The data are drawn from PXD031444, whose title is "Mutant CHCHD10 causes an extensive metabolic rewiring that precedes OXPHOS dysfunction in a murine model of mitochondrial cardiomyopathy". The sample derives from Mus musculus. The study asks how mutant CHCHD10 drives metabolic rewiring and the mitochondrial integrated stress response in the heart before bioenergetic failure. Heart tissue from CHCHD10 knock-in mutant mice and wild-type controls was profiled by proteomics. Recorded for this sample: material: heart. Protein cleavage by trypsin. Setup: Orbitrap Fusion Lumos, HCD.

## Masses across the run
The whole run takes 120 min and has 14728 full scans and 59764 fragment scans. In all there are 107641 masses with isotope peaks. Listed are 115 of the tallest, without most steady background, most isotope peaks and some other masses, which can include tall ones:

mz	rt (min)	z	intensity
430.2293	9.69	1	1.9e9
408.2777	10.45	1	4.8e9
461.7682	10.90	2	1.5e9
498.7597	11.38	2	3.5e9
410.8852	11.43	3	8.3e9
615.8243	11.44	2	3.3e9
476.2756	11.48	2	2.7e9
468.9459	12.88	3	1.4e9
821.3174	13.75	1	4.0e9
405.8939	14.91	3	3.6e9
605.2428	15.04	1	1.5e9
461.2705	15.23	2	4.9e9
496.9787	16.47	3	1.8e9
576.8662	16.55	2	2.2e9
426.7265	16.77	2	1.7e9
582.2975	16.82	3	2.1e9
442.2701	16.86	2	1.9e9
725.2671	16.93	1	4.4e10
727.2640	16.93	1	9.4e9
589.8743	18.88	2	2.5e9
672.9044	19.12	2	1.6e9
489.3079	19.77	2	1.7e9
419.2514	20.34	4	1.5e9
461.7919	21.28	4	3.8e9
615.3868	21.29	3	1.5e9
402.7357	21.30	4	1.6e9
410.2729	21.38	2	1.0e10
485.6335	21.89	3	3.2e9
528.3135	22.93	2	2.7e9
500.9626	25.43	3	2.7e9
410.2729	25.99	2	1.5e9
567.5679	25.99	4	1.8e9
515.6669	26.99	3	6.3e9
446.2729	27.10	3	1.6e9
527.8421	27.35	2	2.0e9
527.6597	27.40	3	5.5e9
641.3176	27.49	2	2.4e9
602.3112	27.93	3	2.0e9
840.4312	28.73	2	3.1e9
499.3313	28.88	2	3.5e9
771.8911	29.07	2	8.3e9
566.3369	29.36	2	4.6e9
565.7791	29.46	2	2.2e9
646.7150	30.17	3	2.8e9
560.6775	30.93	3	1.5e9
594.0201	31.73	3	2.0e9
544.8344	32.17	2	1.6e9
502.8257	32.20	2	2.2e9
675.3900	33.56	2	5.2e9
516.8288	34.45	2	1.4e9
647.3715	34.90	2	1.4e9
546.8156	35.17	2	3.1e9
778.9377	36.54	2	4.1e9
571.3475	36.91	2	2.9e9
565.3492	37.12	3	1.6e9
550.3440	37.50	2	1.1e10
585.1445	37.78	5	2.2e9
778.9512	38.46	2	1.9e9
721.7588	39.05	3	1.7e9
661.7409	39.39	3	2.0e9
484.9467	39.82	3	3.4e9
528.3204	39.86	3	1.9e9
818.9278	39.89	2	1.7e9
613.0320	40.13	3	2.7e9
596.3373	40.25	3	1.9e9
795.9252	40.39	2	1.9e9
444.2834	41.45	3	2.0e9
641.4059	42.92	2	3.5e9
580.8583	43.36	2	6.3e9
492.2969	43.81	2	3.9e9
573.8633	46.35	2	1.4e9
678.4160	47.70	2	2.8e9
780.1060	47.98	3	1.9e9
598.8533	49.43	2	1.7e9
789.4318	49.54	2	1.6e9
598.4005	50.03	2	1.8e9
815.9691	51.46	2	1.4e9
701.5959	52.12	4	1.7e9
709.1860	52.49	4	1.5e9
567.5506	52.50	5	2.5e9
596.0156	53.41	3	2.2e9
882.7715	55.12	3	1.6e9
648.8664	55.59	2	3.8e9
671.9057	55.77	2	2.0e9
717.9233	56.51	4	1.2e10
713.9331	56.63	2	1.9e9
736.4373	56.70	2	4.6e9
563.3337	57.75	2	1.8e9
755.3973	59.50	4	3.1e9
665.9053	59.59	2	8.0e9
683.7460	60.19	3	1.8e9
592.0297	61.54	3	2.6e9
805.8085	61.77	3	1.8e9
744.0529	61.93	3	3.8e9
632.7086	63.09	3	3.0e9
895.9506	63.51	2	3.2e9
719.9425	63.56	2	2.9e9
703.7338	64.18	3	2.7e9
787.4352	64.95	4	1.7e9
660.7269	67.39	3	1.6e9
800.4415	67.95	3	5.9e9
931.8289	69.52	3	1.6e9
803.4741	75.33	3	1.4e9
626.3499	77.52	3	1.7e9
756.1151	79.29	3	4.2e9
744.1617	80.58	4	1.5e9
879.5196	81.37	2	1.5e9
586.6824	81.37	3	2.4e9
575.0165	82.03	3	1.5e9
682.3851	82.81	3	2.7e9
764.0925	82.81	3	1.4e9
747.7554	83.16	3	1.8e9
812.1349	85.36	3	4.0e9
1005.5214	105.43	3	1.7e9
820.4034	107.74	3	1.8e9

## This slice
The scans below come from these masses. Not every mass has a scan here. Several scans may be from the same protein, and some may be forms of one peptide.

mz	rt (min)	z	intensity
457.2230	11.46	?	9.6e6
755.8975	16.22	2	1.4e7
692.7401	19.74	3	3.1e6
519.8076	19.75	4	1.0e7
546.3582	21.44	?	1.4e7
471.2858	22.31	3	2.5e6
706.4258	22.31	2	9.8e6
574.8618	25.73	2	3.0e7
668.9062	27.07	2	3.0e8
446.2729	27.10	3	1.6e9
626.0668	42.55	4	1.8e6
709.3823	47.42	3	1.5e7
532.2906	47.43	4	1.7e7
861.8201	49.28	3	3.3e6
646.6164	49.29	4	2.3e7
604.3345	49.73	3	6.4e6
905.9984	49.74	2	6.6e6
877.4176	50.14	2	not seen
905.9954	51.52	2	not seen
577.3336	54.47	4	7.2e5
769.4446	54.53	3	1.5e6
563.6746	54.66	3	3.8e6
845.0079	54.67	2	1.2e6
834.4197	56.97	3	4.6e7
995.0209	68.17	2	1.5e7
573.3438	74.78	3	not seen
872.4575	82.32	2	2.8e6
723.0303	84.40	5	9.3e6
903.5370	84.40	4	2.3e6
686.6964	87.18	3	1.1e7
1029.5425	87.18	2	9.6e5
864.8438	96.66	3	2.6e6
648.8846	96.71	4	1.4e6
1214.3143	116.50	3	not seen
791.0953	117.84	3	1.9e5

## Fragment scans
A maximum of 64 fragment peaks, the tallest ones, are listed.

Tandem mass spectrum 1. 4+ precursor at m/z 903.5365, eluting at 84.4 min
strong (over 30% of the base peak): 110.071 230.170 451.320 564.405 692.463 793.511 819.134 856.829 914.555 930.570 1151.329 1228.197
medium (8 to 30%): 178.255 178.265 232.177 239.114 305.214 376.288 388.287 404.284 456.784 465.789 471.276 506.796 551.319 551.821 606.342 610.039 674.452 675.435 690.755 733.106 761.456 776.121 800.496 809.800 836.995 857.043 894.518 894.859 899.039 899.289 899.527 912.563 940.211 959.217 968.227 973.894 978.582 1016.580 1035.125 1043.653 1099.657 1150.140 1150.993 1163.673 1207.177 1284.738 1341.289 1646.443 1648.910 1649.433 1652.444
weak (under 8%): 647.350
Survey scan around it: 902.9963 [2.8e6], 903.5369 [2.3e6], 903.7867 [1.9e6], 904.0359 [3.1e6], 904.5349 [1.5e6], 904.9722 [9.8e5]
Ions assigned: 451.320 -> y1 +K(tmtpro) | 564.405 -> y2 +L | 692.463 -> y3 +Q | 793.511 -> y4 +T | 930.570 -> y5 +H | 465.789 -> y5++ | 1043.653 -> y6 +L | 404.284 -> b1 +(tmtpro)-V | 606.342 -> b3 +SD | 800.496 -> b6++ +K(tmtpro)EK(tmtpro) | 857.043 -> b7++ +I | 914.555 -> b8++ +D | 610.039 -> b8+++ | 978.582 -> b9++ +Q | 1035.125 -> b10++ +L | 733.106 -> b11+++ +Q | 1163.673 -> b12++ +E | 776.121 -> b12+++ | 1228.197 -> b13++ +E | 819.134 -> b13+++ | 1284.738 -> b14++ +L | 856.829 -> b14+++ | 1341.289 -> b15++ +L | 894.518 -> b15+++ | 940.211 -> b16+++ +H | 973.894 -> b17+++ +T | 1016.580 -> b18+++ +Q | 674.452 -> y3-H2O | 675.435 -> y3-NH3 | 912.563 -> y5-H2O | 456.784 -> y5-H2O++ | 376.288 -> a1 | 899.039 -> prec-H2O++++ | 239.114 -> internal HT | 110.071 -> immonium H | 305.214 -> tag ion | 894.859 -> b15+++ isotope | 899.289 -> prec-H2O++++ isotope
Call: (tmtpro)-VSDK(tmtpro)EK(tmtpro)IDQLQEELLHTQLK(tmtpro)
P(correct): 0.99

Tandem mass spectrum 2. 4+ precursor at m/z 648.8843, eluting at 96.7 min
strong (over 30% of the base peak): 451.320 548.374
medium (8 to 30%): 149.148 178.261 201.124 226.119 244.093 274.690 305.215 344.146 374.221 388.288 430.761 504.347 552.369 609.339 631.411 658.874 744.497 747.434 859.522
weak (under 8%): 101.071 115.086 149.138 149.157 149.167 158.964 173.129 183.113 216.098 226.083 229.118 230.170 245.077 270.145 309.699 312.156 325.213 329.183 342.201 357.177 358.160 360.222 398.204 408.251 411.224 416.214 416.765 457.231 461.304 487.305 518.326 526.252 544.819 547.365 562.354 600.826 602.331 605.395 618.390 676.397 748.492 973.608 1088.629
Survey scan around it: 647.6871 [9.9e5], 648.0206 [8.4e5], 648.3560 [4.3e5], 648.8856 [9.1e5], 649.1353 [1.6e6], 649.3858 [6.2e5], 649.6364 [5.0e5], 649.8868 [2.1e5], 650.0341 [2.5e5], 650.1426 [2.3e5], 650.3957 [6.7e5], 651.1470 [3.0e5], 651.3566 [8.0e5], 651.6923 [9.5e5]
Ions assigned: 451.320 -> y1 +K(tmtpro) | 548.374 -> y2 +P | 274.690 -> y2++ | 325.213 -> y3++ +T | 748.492 -> y4 +V | 504.347 -> b2 +AK(tmtpro) | 618.390 -> b3 +N | 309.699 -> b3++ | 747.434 -> b4 +E | 374.221 -> b4++ | 430.761 -> b5++ +I | 973.608 -> b6 +L | 487.305 -> b6++ | 1088.629 -> b7 +D | 544.819 -> b7++ | 609.339 -> b8++ +E | 658.874 -> b9++ +V | 631.411 -> y3-H2O | 859.522 -> y5-NH3 | 600.826 -> b8-NH3++ | 173.129 -> internal IS-CO | 183.113 -> internal IS-H2O | 201.124 -> internal IS | 216.098 -> internal SQ | 226.083 -> internal NE-H2O | 229.118 -> internal LD | 244.093 -> internal NE | 245.077 -> internal DE | 329.183 -> internal LSQ | 342.201 -> internal ILD | 344.146 -> internal DEV | 357.177 -> internal NEI | 358.160 -> internal LDE | 416.214 -> internal SLSQ | 457.231 -> internal LDEV | 676.397 -> internal K(tmtpro)NE | 101.071 -> immonium Q | 305.215 -> tag ion
Call: AK(tmtpro)NEILDEVISLSQVTPK(tmtpro)
P(correct): 0.99

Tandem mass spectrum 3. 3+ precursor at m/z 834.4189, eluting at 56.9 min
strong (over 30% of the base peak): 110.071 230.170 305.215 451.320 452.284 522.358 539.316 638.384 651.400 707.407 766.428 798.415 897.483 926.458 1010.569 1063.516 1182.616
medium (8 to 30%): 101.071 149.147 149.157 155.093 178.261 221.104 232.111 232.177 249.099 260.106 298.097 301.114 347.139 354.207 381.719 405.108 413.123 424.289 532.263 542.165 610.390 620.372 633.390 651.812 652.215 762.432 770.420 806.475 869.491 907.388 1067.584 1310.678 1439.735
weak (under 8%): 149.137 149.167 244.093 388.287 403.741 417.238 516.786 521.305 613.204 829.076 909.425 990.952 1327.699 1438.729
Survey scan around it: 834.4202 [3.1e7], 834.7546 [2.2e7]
Ions assigned: 451.320 -> y1 +K(tmtpro) | 522.358 -> y2 +A | 651.400 -> y3 +E | 766.428 -> y4 +D | 926.458 -> y5 +C(cam) | 1063.516 -> y6 +H | 532.263 -> y6++ | 452.284 -> b1 +(tmtpro)-F | 539.316 -> b2 +S | 638.384 -> b3 +V | 798.415 -> b4 +C(cam) | 897.483 -> b5 +V | 1010.569 -> b6 +L | 1067.584 -> b7 +G | 1182.616 -> b8 +D | 1310.678 -> b9 +Q | 1438.729 -> b10 +Q | 633.390 -> y3-H2O | 909.425 -> y5-NH3 | 651.812 -> y8-NH3++ | 521.305 -> b2-H2O | 620.372 -> b3-H2O | 424.289 -> a1 | 610.390 -> a3 | 770.420 -> a4 | 869.491 -> a5 | 232.111 -> internal VC(cam)-CO | 244.093 -> internal DQ | 260.106 -> internal VC(cam) | 298.097 -> internal HC(cam) | 301.114 -> internal GDQ | 347.139 -> internal SVC(cam) | 405.108 -> internal C(cam)DE | 413.123 -> internal HC(cam)D | 542.165 -> internal HC(cam)DE | 101.071 -> immonium Q | 110.071 -> immonium H | 305.215 -> tag ion | 1439.735 -> b10 isotope
Call: (tmtpro)-FSVC(cam)VLGDQQHC(cam)DEAK(tmtpro)
P(correct): 0.99

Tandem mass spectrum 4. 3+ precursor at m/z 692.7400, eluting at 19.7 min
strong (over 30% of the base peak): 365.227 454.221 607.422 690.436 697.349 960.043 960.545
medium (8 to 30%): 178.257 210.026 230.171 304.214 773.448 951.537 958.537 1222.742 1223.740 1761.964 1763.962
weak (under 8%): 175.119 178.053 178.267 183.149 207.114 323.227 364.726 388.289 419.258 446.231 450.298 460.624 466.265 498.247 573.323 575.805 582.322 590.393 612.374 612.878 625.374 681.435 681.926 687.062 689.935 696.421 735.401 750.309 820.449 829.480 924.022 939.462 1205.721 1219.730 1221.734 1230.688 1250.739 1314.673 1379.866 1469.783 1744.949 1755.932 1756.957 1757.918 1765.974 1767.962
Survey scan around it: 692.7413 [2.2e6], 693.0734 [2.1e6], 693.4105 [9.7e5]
Ions assigned: 175.119 -> y1 +R | 607.422 -> y2 +K(tmtpro) | 304.214 -> y2++ | 1379.866 -> y6 | 690.436 -> y6++ | 460.624 -> y6+++ | 829.480 -> y8++ +YD | 419.258 -> b1 +(tmtpro)-N | 582.322 -> b2 +Y | 697.349 -> b3 +D | 1469.783 -> b7 | 735.401 -> b7++ | 590.393 -> y2-NH3 | 681.435 -> y6-H2O++ | 681.926 -> y6-NH3++ | 687.062 -> prec-NH3+++ | 773.448 -> internal DPQK(tmtpro)
Call: (tmtpro)-NYDPQK(tmtpro)DK(tmtpro)R
P(correct): 0.99

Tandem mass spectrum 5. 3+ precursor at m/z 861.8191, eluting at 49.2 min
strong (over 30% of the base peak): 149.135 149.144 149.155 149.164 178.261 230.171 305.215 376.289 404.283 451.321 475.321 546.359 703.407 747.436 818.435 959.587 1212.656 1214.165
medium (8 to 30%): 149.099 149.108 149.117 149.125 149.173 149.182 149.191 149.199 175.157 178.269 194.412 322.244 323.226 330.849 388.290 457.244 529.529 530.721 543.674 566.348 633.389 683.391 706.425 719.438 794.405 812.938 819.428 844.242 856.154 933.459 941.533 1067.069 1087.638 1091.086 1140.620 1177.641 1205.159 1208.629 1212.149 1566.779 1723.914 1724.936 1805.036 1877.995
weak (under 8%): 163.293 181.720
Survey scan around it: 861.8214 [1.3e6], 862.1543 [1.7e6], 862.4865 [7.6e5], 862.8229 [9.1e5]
Ions assigned: 451.321 -> y1 +K(tmtpro) | 566.348 -> y2 +D | 703.407 -> y3 +H | 818.435 -> y4 +D | 933.459 -> y5 +D | 683.391 -> y6++ +K(tmtpro) | 812.938 -> y8++ +QM | 404.283 -> b1 +(tmtpro)-V | 475.321 -> b2 +A | 546.359 -> b3 +A | 633.389 -> b4 +S | 747.436 -> b5 +N | 959.587 -> b7 +IV | 1087.638 -> b8 +Q | 1067.069 -> b14++ | 376.289 -> a1 | 719.438 -> a5 | 794.405 -> internal MK(tmtpro)DD | 305.215 -> tag ion
Call: (tmtpro)-VAASNIVQMK(tmtpro)DDHDK(tmtpro)
P(correct): 0.99

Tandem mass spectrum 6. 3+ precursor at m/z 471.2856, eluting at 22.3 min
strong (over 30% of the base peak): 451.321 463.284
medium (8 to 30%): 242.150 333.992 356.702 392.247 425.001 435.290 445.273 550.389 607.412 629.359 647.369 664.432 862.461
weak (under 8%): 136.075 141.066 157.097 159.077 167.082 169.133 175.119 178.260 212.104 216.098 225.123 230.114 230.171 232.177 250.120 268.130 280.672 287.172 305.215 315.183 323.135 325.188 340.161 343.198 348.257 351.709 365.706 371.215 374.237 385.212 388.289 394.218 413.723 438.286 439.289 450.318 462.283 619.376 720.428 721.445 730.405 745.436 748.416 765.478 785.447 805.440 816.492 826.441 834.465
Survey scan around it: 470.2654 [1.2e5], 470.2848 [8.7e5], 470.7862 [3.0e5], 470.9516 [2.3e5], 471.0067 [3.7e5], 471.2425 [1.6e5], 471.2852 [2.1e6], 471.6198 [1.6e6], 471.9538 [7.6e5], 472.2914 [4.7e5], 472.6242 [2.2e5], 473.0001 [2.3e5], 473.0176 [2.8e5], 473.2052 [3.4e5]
Ions assigned: 451.321 -> y1 +K(tmtpro) | 550.389 -> y2 +V | 607.412 -> y3 +G | 664.432 -> y4 +G | 765.478 -> y5 +T | 392.247 -> b1 +(tmtpro)-S | 463.284 -> b2 +A | 647.369 -> b4 +PS | 748.416 -> b5 +T | 805.440 -> b6 +G | 862.461 -> b7 +G | 374.237 -> y5-H2O++ | 445.273 -> b2-H2O | 629.359 -> b4-H2O | 730.405 -> b5-H2O | 435.290 -> a2 | 619.376 -> a4 | 834.465 -> a7 | 141.066 -> internal TG-H2O | 157.097 -> internal GV | 159.077 -> internal TG | 216.098 -> internal TGG | 305.215 -> tag ion
Call: (tmtpro)-SAPSTGGVK(tmtpro)
P(correct): 0.99

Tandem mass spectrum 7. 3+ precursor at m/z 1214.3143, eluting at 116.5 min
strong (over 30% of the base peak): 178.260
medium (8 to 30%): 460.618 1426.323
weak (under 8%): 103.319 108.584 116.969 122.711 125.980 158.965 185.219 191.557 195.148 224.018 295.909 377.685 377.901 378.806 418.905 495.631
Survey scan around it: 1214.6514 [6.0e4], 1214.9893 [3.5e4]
Ions assigned: none made
Call: not identified

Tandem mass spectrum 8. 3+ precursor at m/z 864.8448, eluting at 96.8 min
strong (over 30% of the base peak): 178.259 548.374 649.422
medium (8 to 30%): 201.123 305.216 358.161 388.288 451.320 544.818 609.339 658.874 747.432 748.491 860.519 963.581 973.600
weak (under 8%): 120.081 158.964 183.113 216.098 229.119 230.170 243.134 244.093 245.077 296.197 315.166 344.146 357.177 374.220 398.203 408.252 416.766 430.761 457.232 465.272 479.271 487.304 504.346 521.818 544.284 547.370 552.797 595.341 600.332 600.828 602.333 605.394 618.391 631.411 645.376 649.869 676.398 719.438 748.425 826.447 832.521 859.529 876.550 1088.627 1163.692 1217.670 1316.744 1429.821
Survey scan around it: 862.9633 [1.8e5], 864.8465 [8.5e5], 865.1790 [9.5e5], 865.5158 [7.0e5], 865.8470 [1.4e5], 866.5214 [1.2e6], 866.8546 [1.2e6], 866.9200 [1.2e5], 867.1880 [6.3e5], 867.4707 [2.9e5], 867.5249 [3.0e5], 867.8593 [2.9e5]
The same neutral mass as scan 2, in a different charge state and at about the same time. Recurring here: that scan's b6++, b7, b7++, b8++, b9++, y1, y2 and y4.
Ions assigned: 451.320 -> y1 +K(tmtpro) | 548.374 -> y2 +P | 649.422 -> y3 +T | 748.491 -> y4 +V | 876.550 -> y5 +Q | 963.581 -> y6 +S | 1163.692 -> y8 +SL | 504.346 -> b2 +AK(tmtpro) | 618.391 -> b3 +N | 747.432 -> b4 +E | 374.220 -> b4++ | 860.519 -> b5 +I | 430.761 -> b5++ | 973.600 -> b6 +L | 487.304 -> b6++ | 1088.627 -> b7 +D | 544.818 -> b7++ | 1217.670 -> b8 +E | 609.339 -> b8++ | 1316.744 -> b9 +V | 658.874 -> b9++ | 1429.821 -> b10 +I | 631.411 -> y3-H2O | 859.529 -> y5-NH3 | 600.332 -> b8-H2O++ | 600.828 -> b8-NH3++ | 649.869 -> b9-H2O++ | 719.438 -> a4 | 832.521 -> a5 | 183.113 -> internal IS-H2O | 201.123 -> internal IS | 216.098 -> internal SQ | 229.119 -> internal LD | 243.134 -> internal EI | 244.093 -> internal NE | 245.077 -> internal DE | 315.166 -> internal SQV | 344.146 -> internal DEV | 357.177 -> internal NEI | 358.161 -> internal LDE | 457.232 -> internal LDEV | 676.398 -> internal K(tmtpro)NE | 305.216 -> tag ion
Call: AK(tmtpro)NEILDEVISLSQVTPK(tmtpro)
P(correct): 0.98

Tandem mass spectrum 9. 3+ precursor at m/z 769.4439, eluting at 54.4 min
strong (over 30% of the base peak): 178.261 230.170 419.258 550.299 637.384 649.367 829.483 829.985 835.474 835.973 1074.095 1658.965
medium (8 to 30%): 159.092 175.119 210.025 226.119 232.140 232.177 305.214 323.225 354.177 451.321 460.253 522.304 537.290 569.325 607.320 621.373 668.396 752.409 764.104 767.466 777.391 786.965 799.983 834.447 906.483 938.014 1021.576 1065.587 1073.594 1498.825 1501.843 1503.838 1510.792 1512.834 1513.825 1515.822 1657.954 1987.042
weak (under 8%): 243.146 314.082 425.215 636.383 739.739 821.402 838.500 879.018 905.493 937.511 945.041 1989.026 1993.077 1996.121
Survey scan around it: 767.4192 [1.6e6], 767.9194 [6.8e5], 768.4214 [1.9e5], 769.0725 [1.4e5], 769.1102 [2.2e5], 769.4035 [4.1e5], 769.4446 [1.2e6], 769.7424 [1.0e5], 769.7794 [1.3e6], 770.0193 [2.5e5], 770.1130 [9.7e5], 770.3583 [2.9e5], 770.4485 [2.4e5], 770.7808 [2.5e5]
Ions assigned: 451.321 -> y1 +K(tmtpro) | 637.384 -> y3 +GE | 752.409 -> y4 +D | 1657.954 -> y12 | 829.483 -> y12++ | 879.018 -> y13++ +V | 419.258 -> b1 +(tmtpro)-N | 550.299 -> b2 +M | 649.367 -> b3 +V | 835.474 -> b12++ | 522.304 -> a2 | 621.373 -> a3 | 354.177 -> internal PQQ | 425.215 -> internal PQQA | 305.214 -> tag ion | 829.985 -> y12++ isotope | 835.973 -> b12++ isotope | 1658.965 -> y12 isotope
Call: (tmtpro)-NMVPQQALVIRDGEK(tmtpro)
P(correct): 0.99

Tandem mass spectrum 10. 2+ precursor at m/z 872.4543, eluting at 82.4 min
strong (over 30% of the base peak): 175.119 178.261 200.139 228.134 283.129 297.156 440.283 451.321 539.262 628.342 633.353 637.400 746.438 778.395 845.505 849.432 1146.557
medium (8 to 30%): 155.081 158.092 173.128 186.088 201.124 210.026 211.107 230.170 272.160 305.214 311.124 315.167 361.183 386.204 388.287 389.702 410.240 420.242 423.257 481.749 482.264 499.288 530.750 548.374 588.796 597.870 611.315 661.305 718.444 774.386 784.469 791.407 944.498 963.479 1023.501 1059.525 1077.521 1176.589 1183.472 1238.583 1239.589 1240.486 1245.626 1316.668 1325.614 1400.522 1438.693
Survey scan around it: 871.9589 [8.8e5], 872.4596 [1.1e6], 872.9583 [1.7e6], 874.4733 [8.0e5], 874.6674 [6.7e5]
Ions assigned: 451.321 -> y1 +K(tmtpro) | 637.400 -> y2 +W | 784.469 -> y3 +F | 944.498 -> y4 +C(cam) | 1059.525 -> y5 +D | 1146.557 -> y6 +S | 1245.626 -> y7 +V | 1316.668 -> y8 +A | 228.134 -> b2 +NL | 315.167 -> b3 +S | 499.288 -> b5 +LA | 211.107 -> b2-NH3 | 297.156 -> b3-H2O | 410.240 -> b4-H2O | 482.264 -> b5-NH3 | 200.139 -> a2 | 272.160 -> internal SLA | 305.214 -> tag ion
Call: NLSLAVSDC(cam)FWK(tmtpro)
P(correct): 0.99

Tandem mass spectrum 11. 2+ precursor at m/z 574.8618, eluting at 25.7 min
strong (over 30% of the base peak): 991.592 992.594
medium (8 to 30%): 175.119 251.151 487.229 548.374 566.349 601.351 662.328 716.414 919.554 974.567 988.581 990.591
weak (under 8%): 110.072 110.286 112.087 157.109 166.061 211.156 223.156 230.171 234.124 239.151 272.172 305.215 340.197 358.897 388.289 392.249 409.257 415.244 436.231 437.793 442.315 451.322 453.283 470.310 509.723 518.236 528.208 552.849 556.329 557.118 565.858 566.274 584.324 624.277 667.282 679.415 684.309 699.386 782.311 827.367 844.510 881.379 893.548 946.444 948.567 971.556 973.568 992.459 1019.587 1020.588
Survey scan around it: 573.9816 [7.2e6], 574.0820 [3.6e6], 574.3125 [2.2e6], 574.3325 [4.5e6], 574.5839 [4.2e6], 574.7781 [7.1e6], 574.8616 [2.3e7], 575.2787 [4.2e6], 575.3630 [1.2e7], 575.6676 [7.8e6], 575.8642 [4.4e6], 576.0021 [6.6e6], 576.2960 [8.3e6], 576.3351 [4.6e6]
Ions assigned: 451.322 -> y1 +K(tmtpro) | 548.374 -> y2 +P | 679.415 -> y3 +M | 893.548 -> y5 +TI | 470.310 -> b4 | 601.351 -> b5 +M | 239.151 -> b2-NH3 | 340.197 -> b3-NH3 | 453.283 -> b4-NH3 | 584.324 -> b5-NH3 | 442.315 -> a4 | 565.858 -> prec-H2O++ | 566.349 -> prec-NH3++ | 112.087 -> immonium R-NH3 | 305.215 -> tag ion
Call: RVTIMPK(tmtpro)
P(correct): 0.75
Other contenders: something unlisted (prob. 0.25)

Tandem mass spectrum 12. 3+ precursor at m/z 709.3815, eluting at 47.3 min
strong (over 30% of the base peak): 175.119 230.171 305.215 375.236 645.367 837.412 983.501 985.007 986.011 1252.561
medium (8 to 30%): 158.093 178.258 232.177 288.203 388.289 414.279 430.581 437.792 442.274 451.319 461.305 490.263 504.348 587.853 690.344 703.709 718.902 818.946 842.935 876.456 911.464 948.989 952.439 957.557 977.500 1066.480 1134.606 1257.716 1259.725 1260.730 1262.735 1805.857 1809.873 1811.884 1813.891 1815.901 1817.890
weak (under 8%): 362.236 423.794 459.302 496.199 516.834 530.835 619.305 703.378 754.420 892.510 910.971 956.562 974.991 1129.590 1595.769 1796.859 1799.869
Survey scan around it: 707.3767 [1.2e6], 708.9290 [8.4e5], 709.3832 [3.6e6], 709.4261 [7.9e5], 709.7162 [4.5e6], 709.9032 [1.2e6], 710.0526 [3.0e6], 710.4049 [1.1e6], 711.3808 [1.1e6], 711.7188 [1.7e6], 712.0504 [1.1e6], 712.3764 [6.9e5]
Ions assigned: 175.119 -> y1 +R | 288.203 -> y2 +L | 375.236 -> y3 +S | 490.263 -> y4 +D | 619.305 -> y5 +E | 690.344 -> y6 +A | 837.412 -> y7 +F | 952.439 -> y8 +D | 1066.480 -> y9 +N | 1252.561 -> y10 +W | 842.935 -> y11++ +K(tmtpro) | 442.274 -> b1 +(tmtpro)-H | 437.792 -> b2++ +K(tmtpro) | 530.835 -> b3++ +W | 587.853 -> b4++ +N | 645.367 -> b5++ +D | 718.902 -> b6++ +F | 754.420 -> b7++ +A | 818.946 -> b8++ +E | 876.456 -> b9++ +D | 158.093 -> y1-NH3 | 910.971 -> b10-H2O++ | 911.464 -> b10-NH3++ | 414.279 -> a1 | 703.378 -> prec-H2O+++ | 703.709 -> prec-NH3+++ | 305.215 -> tag ion
Call: (tmtpro)-HK(tmtpro)WNDFAEDSLR
P(correct): 0.99

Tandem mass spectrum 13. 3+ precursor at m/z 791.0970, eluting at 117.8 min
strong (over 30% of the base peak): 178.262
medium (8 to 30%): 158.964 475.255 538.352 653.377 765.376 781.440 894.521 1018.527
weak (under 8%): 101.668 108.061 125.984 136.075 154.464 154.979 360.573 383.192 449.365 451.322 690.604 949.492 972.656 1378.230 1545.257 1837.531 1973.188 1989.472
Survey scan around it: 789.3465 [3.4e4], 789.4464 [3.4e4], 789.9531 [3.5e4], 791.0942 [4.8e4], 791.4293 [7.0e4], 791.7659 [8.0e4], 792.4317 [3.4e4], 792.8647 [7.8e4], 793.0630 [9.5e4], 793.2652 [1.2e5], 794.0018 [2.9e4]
Ions assigned: 451.322 -> y1 +K(tmtpro) | 538.352 -> y2 +S | 653.377 -> y3 +D | 781.440 -> y4 +Q | 894.521 -> y5 +L | 765.376 -> b4 | 949.492 -> b6 +LA | 1018.527 -> b7-H2O
Call: (tmtpro)-MEEALASLAQELQDSK(tmtpro)
P(correct): 0.90

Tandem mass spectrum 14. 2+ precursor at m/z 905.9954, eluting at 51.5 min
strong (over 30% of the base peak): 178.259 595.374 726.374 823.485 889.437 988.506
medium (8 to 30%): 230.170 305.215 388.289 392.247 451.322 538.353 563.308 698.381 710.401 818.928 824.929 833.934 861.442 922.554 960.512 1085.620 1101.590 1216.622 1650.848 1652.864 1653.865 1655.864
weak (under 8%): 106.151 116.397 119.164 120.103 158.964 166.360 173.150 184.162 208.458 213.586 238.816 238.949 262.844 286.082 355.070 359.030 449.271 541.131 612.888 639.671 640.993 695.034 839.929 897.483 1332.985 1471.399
Ions assigned: 451.322 -> y1 +K(tmtpro) | 538.353 -> y2 +S | 595.374 -> y3 +G | 710.401 -> y4 +N(deam) | 823.485 -> y5 +L | 922.554 -> y6 +V | 1085.620 -> y7 +Y | 392.247 -> b1 +(tmtpro)-S | 449.271 -> b2 +G | 563.308 -> b3 +N | 726.374 -> b4 +Y | 889.437 -> b5 +Y | 988.506 -> b6 +V | 1101.590 -> b7 +L | 1216.622 -> b8 +N(deam) | 698.381 -> a4 | 861.442 -> a5 | 960.512 -> a6 | 897.483 -> prec-NH3++ | 305.215 -> tag ion
Call: (tmtpro)-SGNYYVLN(deam)GSK(tmtpro)
P(correct): 0.99

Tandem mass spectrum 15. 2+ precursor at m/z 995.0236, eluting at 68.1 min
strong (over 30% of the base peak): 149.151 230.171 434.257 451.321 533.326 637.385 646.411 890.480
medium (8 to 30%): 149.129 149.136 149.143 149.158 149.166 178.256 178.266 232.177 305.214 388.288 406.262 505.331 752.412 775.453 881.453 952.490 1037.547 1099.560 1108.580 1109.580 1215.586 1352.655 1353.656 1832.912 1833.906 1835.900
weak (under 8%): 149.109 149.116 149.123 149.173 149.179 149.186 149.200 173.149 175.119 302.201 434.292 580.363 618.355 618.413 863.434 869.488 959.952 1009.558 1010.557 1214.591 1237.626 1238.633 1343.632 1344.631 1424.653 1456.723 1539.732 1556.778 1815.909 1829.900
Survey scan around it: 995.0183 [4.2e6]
Ions assigned: 451.321 -> y1 +K(tmtpro) | 580.363 -> y2 +E | 637.385 -> y3 +G | 752.412 -> y4 +D | 881.453 -> y5 +E | 952.490 -> y6 +A | 1099.560 -> y7 +F | 1214.591 -> y8 +D | 1343.632 -> y9 +E | 1456.723 -> y10 +L | 434.257 -> b1 +(tmtpro)-E | 533.326 -> b2 +V | 646.411 -> b3 +L | 775.453 -> b4 +E | 890.480 -> b5 +D | 1037.547 -> b6 +F | 1108.580 -> b7 +A | 1237.626 -> b8 +E | 1352.655 -> b9 +D | 434.292 -> y1-NH3 | 406.262 -> a1 | 505.331 -> a2 | 618.413 -> a3 | 1009.558 -> a6 | 305.214 -> tag ion | 1010.557 -> a6 isotope | 1238.633 -> b8 isotope | 1344.631 -> y9 isotope | 1353.656 -> b9 isotope
Call: (tmtpro)-EVLEDFAEDGEK(tmtpro)
P(correct): 0.99

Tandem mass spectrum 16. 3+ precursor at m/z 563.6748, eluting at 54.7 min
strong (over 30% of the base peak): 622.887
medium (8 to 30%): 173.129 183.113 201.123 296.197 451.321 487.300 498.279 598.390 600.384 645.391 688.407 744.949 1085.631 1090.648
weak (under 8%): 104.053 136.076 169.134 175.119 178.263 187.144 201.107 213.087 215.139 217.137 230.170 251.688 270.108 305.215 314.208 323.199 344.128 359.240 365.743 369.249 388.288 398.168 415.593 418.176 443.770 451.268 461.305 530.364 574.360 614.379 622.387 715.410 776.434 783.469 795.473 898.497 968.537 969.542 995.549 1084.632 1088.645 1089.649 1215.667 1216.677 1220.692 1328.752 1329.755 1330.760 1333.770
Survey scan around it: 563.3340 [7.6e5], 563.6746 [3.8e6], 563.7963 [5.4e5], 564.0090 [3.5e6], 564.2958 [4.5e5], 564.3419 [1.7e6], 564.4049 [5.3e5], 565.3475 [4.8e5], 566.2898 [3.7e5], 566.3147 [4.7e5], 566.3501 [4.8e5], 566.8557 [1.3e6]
Ions assigned: 175.119 -> y1 +R | 359.240 -> y3 +LA | 487.300 -> y4 +Q | 600.384 -> y5 +I | 715.410 -> y6 +D | 574.360 -> y7++ +K(tmtpro) | 622.887 -> y8++ +P | 688.407 -> y9++ +M | 744.949 -> y10++ +I | 795.473 -> y11++ +T | 201.123 -> b2 +VT | 314.208 -> b3 +I | 614.379 -> y8-NH3++ | 183.113 -> b2-H2O | 296.197 -> b3-H2O | 173.129 -> a2 | 187.144 -> internal TI-CO | 215.139 -> internal TI | 530.364 -> internal PK(tmtpro) | 645.391 -> internal PK(tmtpro)D | 776.434 -> internal MPK(tmtpro)D | 104.053 -> immonium M | 305.215 -> tag ion
Call: VTIMPK(tmtpro)DIQLAR
P(correct): 0.99

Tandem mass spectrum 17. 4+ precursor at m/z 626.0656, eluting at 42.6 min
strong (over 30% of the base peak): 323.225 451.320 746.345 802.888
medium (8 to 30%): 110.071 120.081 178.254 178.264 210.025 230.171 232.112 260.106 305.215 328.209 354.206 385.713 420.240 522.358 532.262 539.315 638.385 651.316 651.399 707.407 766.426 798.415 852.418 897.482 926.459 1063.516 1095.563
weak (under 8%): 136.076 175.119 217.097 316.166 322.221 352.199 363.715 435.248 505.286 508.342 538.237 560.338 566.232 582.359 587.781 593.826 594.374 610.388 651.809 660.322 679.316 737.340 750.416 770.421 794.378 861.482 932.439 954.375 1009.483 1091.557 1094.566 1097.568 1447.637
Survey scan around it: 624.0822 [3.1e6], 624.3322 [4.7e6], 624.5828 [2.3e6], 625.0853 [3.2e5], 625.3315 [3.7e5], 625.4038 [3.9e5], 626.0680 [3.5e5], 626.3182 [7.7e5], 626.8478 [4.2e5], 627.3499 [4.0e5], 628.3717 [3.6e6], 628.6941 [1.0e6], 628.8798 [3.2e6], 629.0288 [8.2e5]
The same neutral mass as scan 3, at another charge, but 14 min earlier. Recurring here: that scan's b5, y1, y2, y3, y4, y5, y6 and y6++.
Ions assigned: 451.320 -> y1 +K(tmtpro) | 522.358 -> y2 +A | 651.399 -> y3 +E | 766.426 -> y4 +D | 926.459 -> y5 +C(cam) | 1063.516 -> y6 +H | 532.262 -> y6++ | 660.322 -> y8++ +QQ | 746.345 -> y10++ +GD | 802.888 -> y11++ +L | 852.418 -> y12++ +V | 932.439 -> y13++ +C(cam) | 539.315 -> b2 +(tmtpro)-FS | 638.385 -> b3 +V | 798.415 -> b4 +C(cam) | 897.482 -> b5 +V | 587.781 -> y7-NH3++ | 651.316 -> y8-H2O++ | 651.809 -> y8-NH3++ | 737.340 -> y10-H2O++ | 794.378 -> y11-NH3++ | 610.388 -> a3 | 770.421 -> a4 | 232.112 -> internal VC(cam)-CO | 260.106 -> internal VC(cam) | 110.071 -> immonium H | 120.081 -> immonium F | 305.215 -> tag ion
Call: (tmtpro)-FSVC(cam)VLGDQQHC(cam)DEAK(tmtpro)
P(correct): 0.99

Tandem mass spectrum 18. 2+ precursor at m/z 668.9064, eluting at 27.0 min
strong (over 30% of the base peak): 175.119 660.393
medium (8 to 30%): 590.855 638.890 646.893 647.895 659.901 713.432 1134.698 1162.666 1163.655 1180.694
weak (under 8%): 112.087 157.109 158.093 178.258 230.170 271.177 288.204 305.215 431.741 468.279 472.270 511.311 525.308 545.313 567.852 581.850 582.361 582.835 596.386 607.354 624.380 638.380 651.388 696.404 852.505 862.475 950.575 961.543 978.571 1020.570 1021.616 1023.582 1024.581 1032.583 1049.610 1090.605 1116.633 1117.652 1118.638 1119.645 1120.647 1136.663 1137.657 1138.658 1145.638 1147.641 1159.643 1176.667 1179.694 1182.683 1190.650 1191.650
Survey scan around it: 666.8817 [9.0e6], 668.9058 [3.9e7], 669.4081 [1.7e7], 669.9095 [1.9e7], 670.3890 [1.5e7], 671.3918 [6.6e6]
Ions assigned: 175.119 -> y1 +R | 288.204 -> y2 +L | 713.432 -> y7 | 468.279 -> b1 +(tmtpro)-Y | 624.380 -> b2 +R | 978.571 -> b6 | 1049.610 -> b7 +A | 525.308 -> b7++ | 581.850 -> b8++ +L | 157.109 -> y1-H2O | 158.093 -> y1-NH3 | 271.177 -> y2-NH3 | 696.404 -> y7-NH3 | 852.505 -> y8-NH3 | 607.354 -> b2-NH3 | 862.475 -> b5-NH3 | 431.741 -> b5-NH3++ | 961.543 -> b6-NH3 | 1032.583 -> b7-NH3 | 596.386 -> a2 | 950.575 -> a6 | 1021.616 -> a7 | 659.901 -> prec-H2O++ | 660.393 -> prec-NH3++ | 112.087 -> immonium R-NH3 | 305.215 -> tag ion
Call: (tmtpro)-YRPGTVALR
P(correct): 0.99

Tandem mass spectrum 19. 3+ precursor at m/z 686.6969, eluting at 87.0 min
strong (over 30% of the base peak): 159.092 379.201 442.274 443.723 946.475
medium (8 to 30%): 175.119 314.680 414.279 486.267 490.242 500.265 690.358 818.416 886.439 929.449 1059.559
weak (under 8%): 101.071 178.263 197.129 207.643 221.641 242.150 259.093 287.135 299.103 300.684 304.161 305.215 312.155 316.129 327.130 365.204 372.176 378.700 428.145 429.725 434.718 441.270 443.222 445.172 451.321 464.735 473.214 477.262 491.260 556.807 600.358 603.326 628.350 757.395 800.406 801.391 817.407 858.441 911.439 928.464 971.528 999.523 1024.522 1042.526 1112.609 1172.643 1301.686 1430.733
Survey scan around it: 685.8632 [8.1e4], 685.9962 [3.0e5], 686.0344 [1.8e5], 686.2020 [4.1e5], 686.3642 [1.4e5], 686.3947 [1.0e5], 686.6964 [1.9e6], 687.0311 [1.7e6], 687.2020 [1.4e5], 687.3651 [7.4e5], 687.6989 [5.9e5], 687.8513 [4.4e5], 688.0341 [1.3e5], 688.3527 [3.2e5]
Ions assigned: 175.119 -> y1 +R | 304.161 -> y2 +E | 490.242 -> y3 +W | 603.326 -> y4 +L | 690.358 -> y5 +S | 818.416 -> y6 +Q | 946.475 -> y7 +Q | 1059.559 -> y8 +L | 1172.643 -> y9 +I | 1301.686 -> y10 +E | 1430.733 -> y11 +E | 442.274 -> b1 +(tmtpro)-H | 221.641 -> b1++ | 628.350 -> b2 +W | 314.680 -> b2++ | 757.395 -> b3 +E | 379.201 -> b3++ | 886.439 -> b4 +E | 443.723 -> b4++ | 999.523 -> b5 +I | 500.265 -> b5++ | 1112.609 -> b6 +L | 556.807 -> b6++ | 287.135 -> y2-NH3 | 473.214 -> y3-NH3 | 800.406 -> y6-H2O | 801.391 -> y6-NH3 | 928.464 -> y7-H2O | 929.449 -> y7-NH3 | 464.735 -> y7-H2O++ | 1042.526 -> y8-NH3 | 434.718 -> b4-H2O++ | 491.260 -> b5-H2O++ | 414.279 -> a1 | 600.358 -> a2 | 858.441 -> a4 | 971.528 -> a5 | 242.150 -> internal LQ | 259.093 -> internal EE | 316.129 -> internal WE | 372.176 -> internal EEI | 445.172 -> internal WEE | 101.071 -> immonium Q | 159.092 -> immonium W | 305.215 -> tag ion
Call: (tmtpro)-HWEEILQQSLWER
P(correct): 0.99

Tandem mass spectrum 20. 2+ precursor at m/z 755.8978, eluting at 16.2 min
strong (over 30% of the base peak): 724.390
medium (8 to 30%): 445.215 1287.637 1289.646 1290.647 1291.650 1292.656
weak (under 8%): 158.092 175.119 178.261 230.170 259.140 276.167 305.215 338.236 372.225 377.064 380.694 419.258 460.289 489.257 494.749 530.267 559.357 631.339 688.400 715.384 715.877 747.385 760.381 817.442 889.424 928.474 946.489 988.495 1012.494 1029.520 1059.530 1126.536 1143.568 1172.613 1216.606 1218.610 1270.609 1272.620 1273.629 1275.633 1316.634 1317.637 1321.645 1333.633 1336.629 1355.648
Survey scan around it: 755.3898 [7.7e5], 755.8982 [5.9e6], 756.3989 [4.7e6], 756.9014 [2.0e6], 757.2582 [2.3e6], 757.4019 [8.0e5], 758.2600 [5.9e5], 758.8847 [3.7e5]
Ions assigned: none made
Call: unknown

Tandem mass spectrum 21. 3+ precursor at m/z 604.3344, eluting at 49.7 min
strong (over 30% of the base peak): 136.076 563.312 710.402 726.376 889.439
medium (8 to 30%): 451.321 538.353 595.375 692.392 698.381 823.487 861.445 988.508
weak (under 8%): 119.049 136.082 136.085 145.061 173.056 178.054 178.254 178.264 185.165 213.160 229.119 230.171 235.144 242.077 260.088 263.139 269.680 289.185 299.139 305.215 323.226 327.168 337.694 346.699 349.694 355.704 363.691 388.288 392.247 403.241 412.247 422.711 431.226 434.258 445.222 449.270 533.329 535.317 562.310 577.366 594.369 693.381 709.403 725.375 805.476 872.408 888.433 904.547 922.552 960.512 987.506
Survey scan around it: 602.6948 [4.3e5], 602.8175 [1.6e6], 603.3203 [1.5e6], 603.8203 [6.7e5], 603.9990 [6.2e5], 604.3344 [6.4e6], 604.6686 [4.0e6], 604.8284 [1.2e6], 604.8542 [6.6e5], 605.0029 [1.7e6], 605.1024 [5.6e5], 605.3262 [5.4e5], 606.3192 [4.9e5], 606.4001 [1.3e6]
The same neutral mass as scan 14, in a different charge state, but 2 min earlier. Shared peaks include scan 14's b5, b6, y1, y2, y3, y4, y5 and y6.
Ions assigned: 451.321 -> y1 +K(tmtpro) | 538.353 -> y2 +S | 269.680 -> y2++ | 595.375 -> y3 +G | 710.402 -> y4 +N(deam) | 355.704 -> y4++ | 823.487 -> y5 +L | 412.247 -> y5++ | 922.552 -> y6 +V | 392.247 -> b1 +(tmtpro)-S | 449.270 -> b2 +G | 563.312 -> b3 +N | 726.376 -> b4 +Y | 889.439 -> b5 +Y | 988.508 -> b6 +V | 577.366 -> y3-H2O | 289.185 -> y3-H2O++ | 692.392 -> y4-H2O | 693.381 -> y4-NH3 | 346.699 -> y4-H2O++ | 805.476 -> y5-H2O | 403.241 -> y5-H2O++ | 904.547 -> y6-H2O | 872.408 -> b5-NH3 | 535.317 -> a3 | 698.381 -> a4 | 861.445 -> a5 | 960.512 -> a6 | 145.061 -> internal GS | 173.056 -> internal N(deam)G | 185.165 -> internal VL-CO | 213.160 -> internal VL | 229.119 -> internal LN(deam) | 235.144 -> internal YV-CO | 242.077 -> internal N(deam)GS-H2O | 260.088 -> internal N(deam)GS | 263.139 -> internal YV | 136.076 -> immonium Y | 305.215 -> tag ion
Call: (tmtpro)-SGNYYVLN(deam)GSK(tmtpro)
P(correct): 0.99

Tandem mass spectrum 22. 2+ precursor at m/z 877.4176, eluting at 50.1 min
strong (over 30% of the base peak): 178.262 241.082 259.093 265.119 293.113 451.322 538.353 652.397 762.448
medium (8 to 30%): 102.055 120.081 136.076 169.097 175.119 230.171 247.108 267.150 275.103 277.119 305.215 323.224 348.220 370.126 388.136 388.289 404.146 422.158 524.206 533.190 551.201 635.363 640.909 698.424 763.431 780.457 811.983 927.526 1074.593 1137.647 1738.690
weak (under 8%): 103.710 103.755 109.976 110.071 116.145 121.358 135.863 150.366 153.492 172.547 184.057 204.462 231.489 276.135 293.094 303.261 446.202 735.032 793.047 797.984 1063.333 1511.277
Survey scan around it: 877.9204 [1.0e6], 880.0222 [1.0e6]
Ions assigned: 451.322 -> y1 +K(tmtpro) | 538.353 -> y2 +S | 652.397 -> y3 +N | 780.457 -> y4 +Q | 927.526 -> y5 +F | 1074.593 -> y6 +F | 293.113 -> b2 +EY | 422.158 -> b3 +E | 551.201 -> b4 +E | 762.448 -> y4-H2O | 763.431 -> y4-NH3 | 275.103 -> b2-H2O | 404.146 -> b3-H2O | 533.190 -> b4-H2O | 102.055 -> a1 | 265.119 -> a2 | 241.082 -> internal EE-H2O | 259.093 -> internal EE | 276.135 -> internal FQ | 277.119 -> internal EF | 370.126 -> internal EEE-H2O | 388.136 -> internal EEE | 120.081 -> immonium F | 136.076 -> immonium Y | 305.215 -> tag ion
Call: EYEEEFFQNSK(tmtpro)
P(correct): 0.99

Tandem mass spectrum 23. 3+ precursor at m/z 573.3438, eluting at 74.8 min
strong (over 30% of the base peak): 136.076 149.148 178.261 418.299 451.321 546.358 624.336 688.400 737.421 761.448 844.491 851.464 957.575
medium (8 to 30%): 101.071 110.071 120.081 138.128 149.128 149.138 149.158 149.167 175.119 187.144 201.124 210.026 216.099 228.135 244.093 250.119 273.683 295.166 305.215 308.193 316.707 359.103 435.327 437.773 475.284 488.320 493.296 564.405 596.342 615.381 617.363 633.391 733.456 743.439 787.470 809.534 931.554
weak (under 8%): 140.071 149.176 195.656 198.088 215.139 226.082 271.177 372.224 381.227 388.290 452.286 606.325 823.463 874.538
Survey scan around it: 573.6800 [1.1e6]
Ions assigned: 175.119 -> y1 +R | 488.320 -> y4 +TVL | 617.363 -> y5 +E | 688.400 -> y6 +A | 787.470 -> y7 +V | 844.491 -> y8 +G | 957.575 -> y9 +L | 418.299 -> b1 +(tmtpro)-L | 546.358 -> b2 +Q | 633.391 -> b3 +S | 761.448 -> b4 +Q | 874.538 -> b5 +L | 931.554 -> b6 +G | 271.177 -> y2-NH3 | 615.381 -> b3-H2O | 743.439 -> b4-H2O | 733.456 -> a4 | 228.135 -> internal GVA | 101.071 -> immonium Q | 305.215 -> tag ion
Call: (tmtpro)-LQSQLGVAETVLR
P(correct): 0.99

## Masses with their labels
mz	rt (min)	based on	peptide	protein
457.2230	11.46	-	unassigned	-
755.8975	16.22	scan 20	unassigned	-
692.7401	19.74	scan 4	(tmtpro)-NYDPQK(tmtpro)DK(tmtpro)R	Rpl10a
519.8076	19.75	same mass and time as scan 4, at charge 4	(tmtpro)-NYDPQK(tmtpro)DK(tmtpro)R	Rpl10a
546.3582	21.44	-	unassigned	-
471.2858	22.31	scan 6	(tmtpro)-SAPSTGGVK(tmtpro)	H3-3a (or a close relative)
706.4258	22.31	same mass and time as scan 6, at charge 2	(tmtpro)-SAPSTGGVK(tmtpro)	H3-3a (or a close relative)
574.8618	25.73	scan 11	RVTIMPK(tmtpro) (uncertain)	H3-3a (or a close relative), if the peptide is right
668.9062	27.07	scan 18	(tmtpro)-YRPGTVALR	H3-3a (or a close relative)
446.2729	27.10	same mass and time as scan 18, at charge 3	(tmtpro)-YRPGTVALR	H3-3a (or a close relative)
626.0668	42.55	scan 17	(tmtpro)-FSVC(cam)VLGDQQHC(cam)DEAK(tmtpro)	Rpl10a
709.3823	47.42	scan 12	(tmtpro)-HK(tmtpro)WNDFAEDSLR	Opa1
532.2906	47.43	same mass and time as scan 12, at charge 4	(tmtpro)-HK(tmtpro)WNDFAEDSLR	Opa1
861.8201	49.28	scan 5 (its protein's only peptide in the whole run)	(tmtpro)-VAASNIVQMK(tmtpro)DDHDK(tmtpro)	Psmb2 (rests on one peptide)
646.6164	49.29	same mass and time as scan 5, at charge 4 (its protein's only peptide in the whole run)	(tmtpro)-VAASNIVQMK(tmtpro)DDHDK(tmtpro)	Psmb2 (rests on one peptide)
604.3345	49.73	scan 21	(tmtpro)-SGNYYVLN(deam)GSK(tmtpro)	Acadsb
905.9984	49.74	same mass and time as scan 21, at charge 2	(tmtpro)-SGNYYVLN(deam)GSK(tmtpro)	Acadsb
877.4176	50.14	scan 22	EYEEEFFQNSK(tmtpro)	Opa1
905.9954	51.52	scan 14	(tmtpro)-SGNYYVLN(deam)GSK(tmtpro)	Acadsb
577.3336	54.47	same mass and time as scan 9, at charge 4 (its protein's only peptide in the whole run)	(tmtpro)-NMVPQQALVIRDGEK(tmtpro)	Atp1a4 (rests on one peptide)
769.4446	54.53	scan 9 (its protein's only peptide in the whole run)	(tmtpro)-NMVPQQALVIRDGEK(tmtpro)	Atp1a4 (rests on one peptide)
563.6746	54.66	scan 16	VTIMPK(tmtpro)DIQLAR	H3-3a (or a close relative)
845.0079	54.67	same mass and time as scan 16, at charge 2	VTIMPK(tmtpro)DIQLAR	H3-3a (or a close relative)
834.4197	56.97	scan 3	(tmtpro)-FSVC(cam)VLGDQQHC(cam)DEAK(tmtpro)	Rpl10a
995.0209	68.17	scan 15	(tmtpro)-EVLEDFAEDGEK(tmtpro)	Opa1
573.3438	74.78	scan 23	(tmtpro)-LQSQLGVAETVLR	Fyco1
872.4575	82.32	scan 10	NLSLAVSDC(cam)FWK(tmtpro)	Opa1
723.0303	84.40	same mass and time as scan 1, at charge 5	(tmtpro)-VSDK(tmtpro)EK(tmtpro)IDQLQEELLHTQLK(tmtpro)	Opa1
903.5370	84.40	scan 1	(tmtpro)-VSDK(tmtpro)EK(tmtpro)IDQLQEELLHTQLK(tmtpro)	Opa1
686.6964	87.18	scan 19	(tmtpro)-HWEEILQQSLWER	Opa1
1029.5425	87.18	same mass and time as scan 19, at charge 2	(tmtpro)-HWEEILQQSLWER	Opa1
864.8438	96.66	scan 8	AK(tmtpro)NEILDEVISLSQVTPK(tmtpro)	Opa1
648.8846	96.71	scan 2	AK(tmtpro)NEILDEVISLSQVTPK(tmtpro)	Opa1
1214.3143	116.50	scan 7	unassigned	-
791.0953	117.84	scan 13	(tmtpro)-MEEALASLAQELQDSK(tmtpro)	Fyco1

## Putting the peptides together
- Scans 1, 2, 8, 10, 12, 15, 19 and 22: 7 peptides of Dynamin-like GTPase OPA1, mitochondrial (Opa1, P58281). These scans cover residues 209-228, 517-527, 543-554, 597-627, 712-723 and 912-923 of its 960 residues.
- Scans 3, 4 and 17: 2 peptides of Ribosomal protein (Rpl10a, Q5XJF6). These scans cover residues 40-48 and 63-78 of its 217 residues.
- Scans 6, 16 and 18: 3 peptides of Histone H3.3 (H3-3a, P84244). These scans cover residues 29-37, 42-50 and 118-129 of its 136 residues. Each could also come from a close relative. Scan 11 may belong here too.
- Scans 13 and 23: 2 peptides of FYVE and coiled-coil domain-containing protein 1 (Fyco1, Q8VDC1). These scans cover residues 768-780 and 881-896 of its 1437 residues.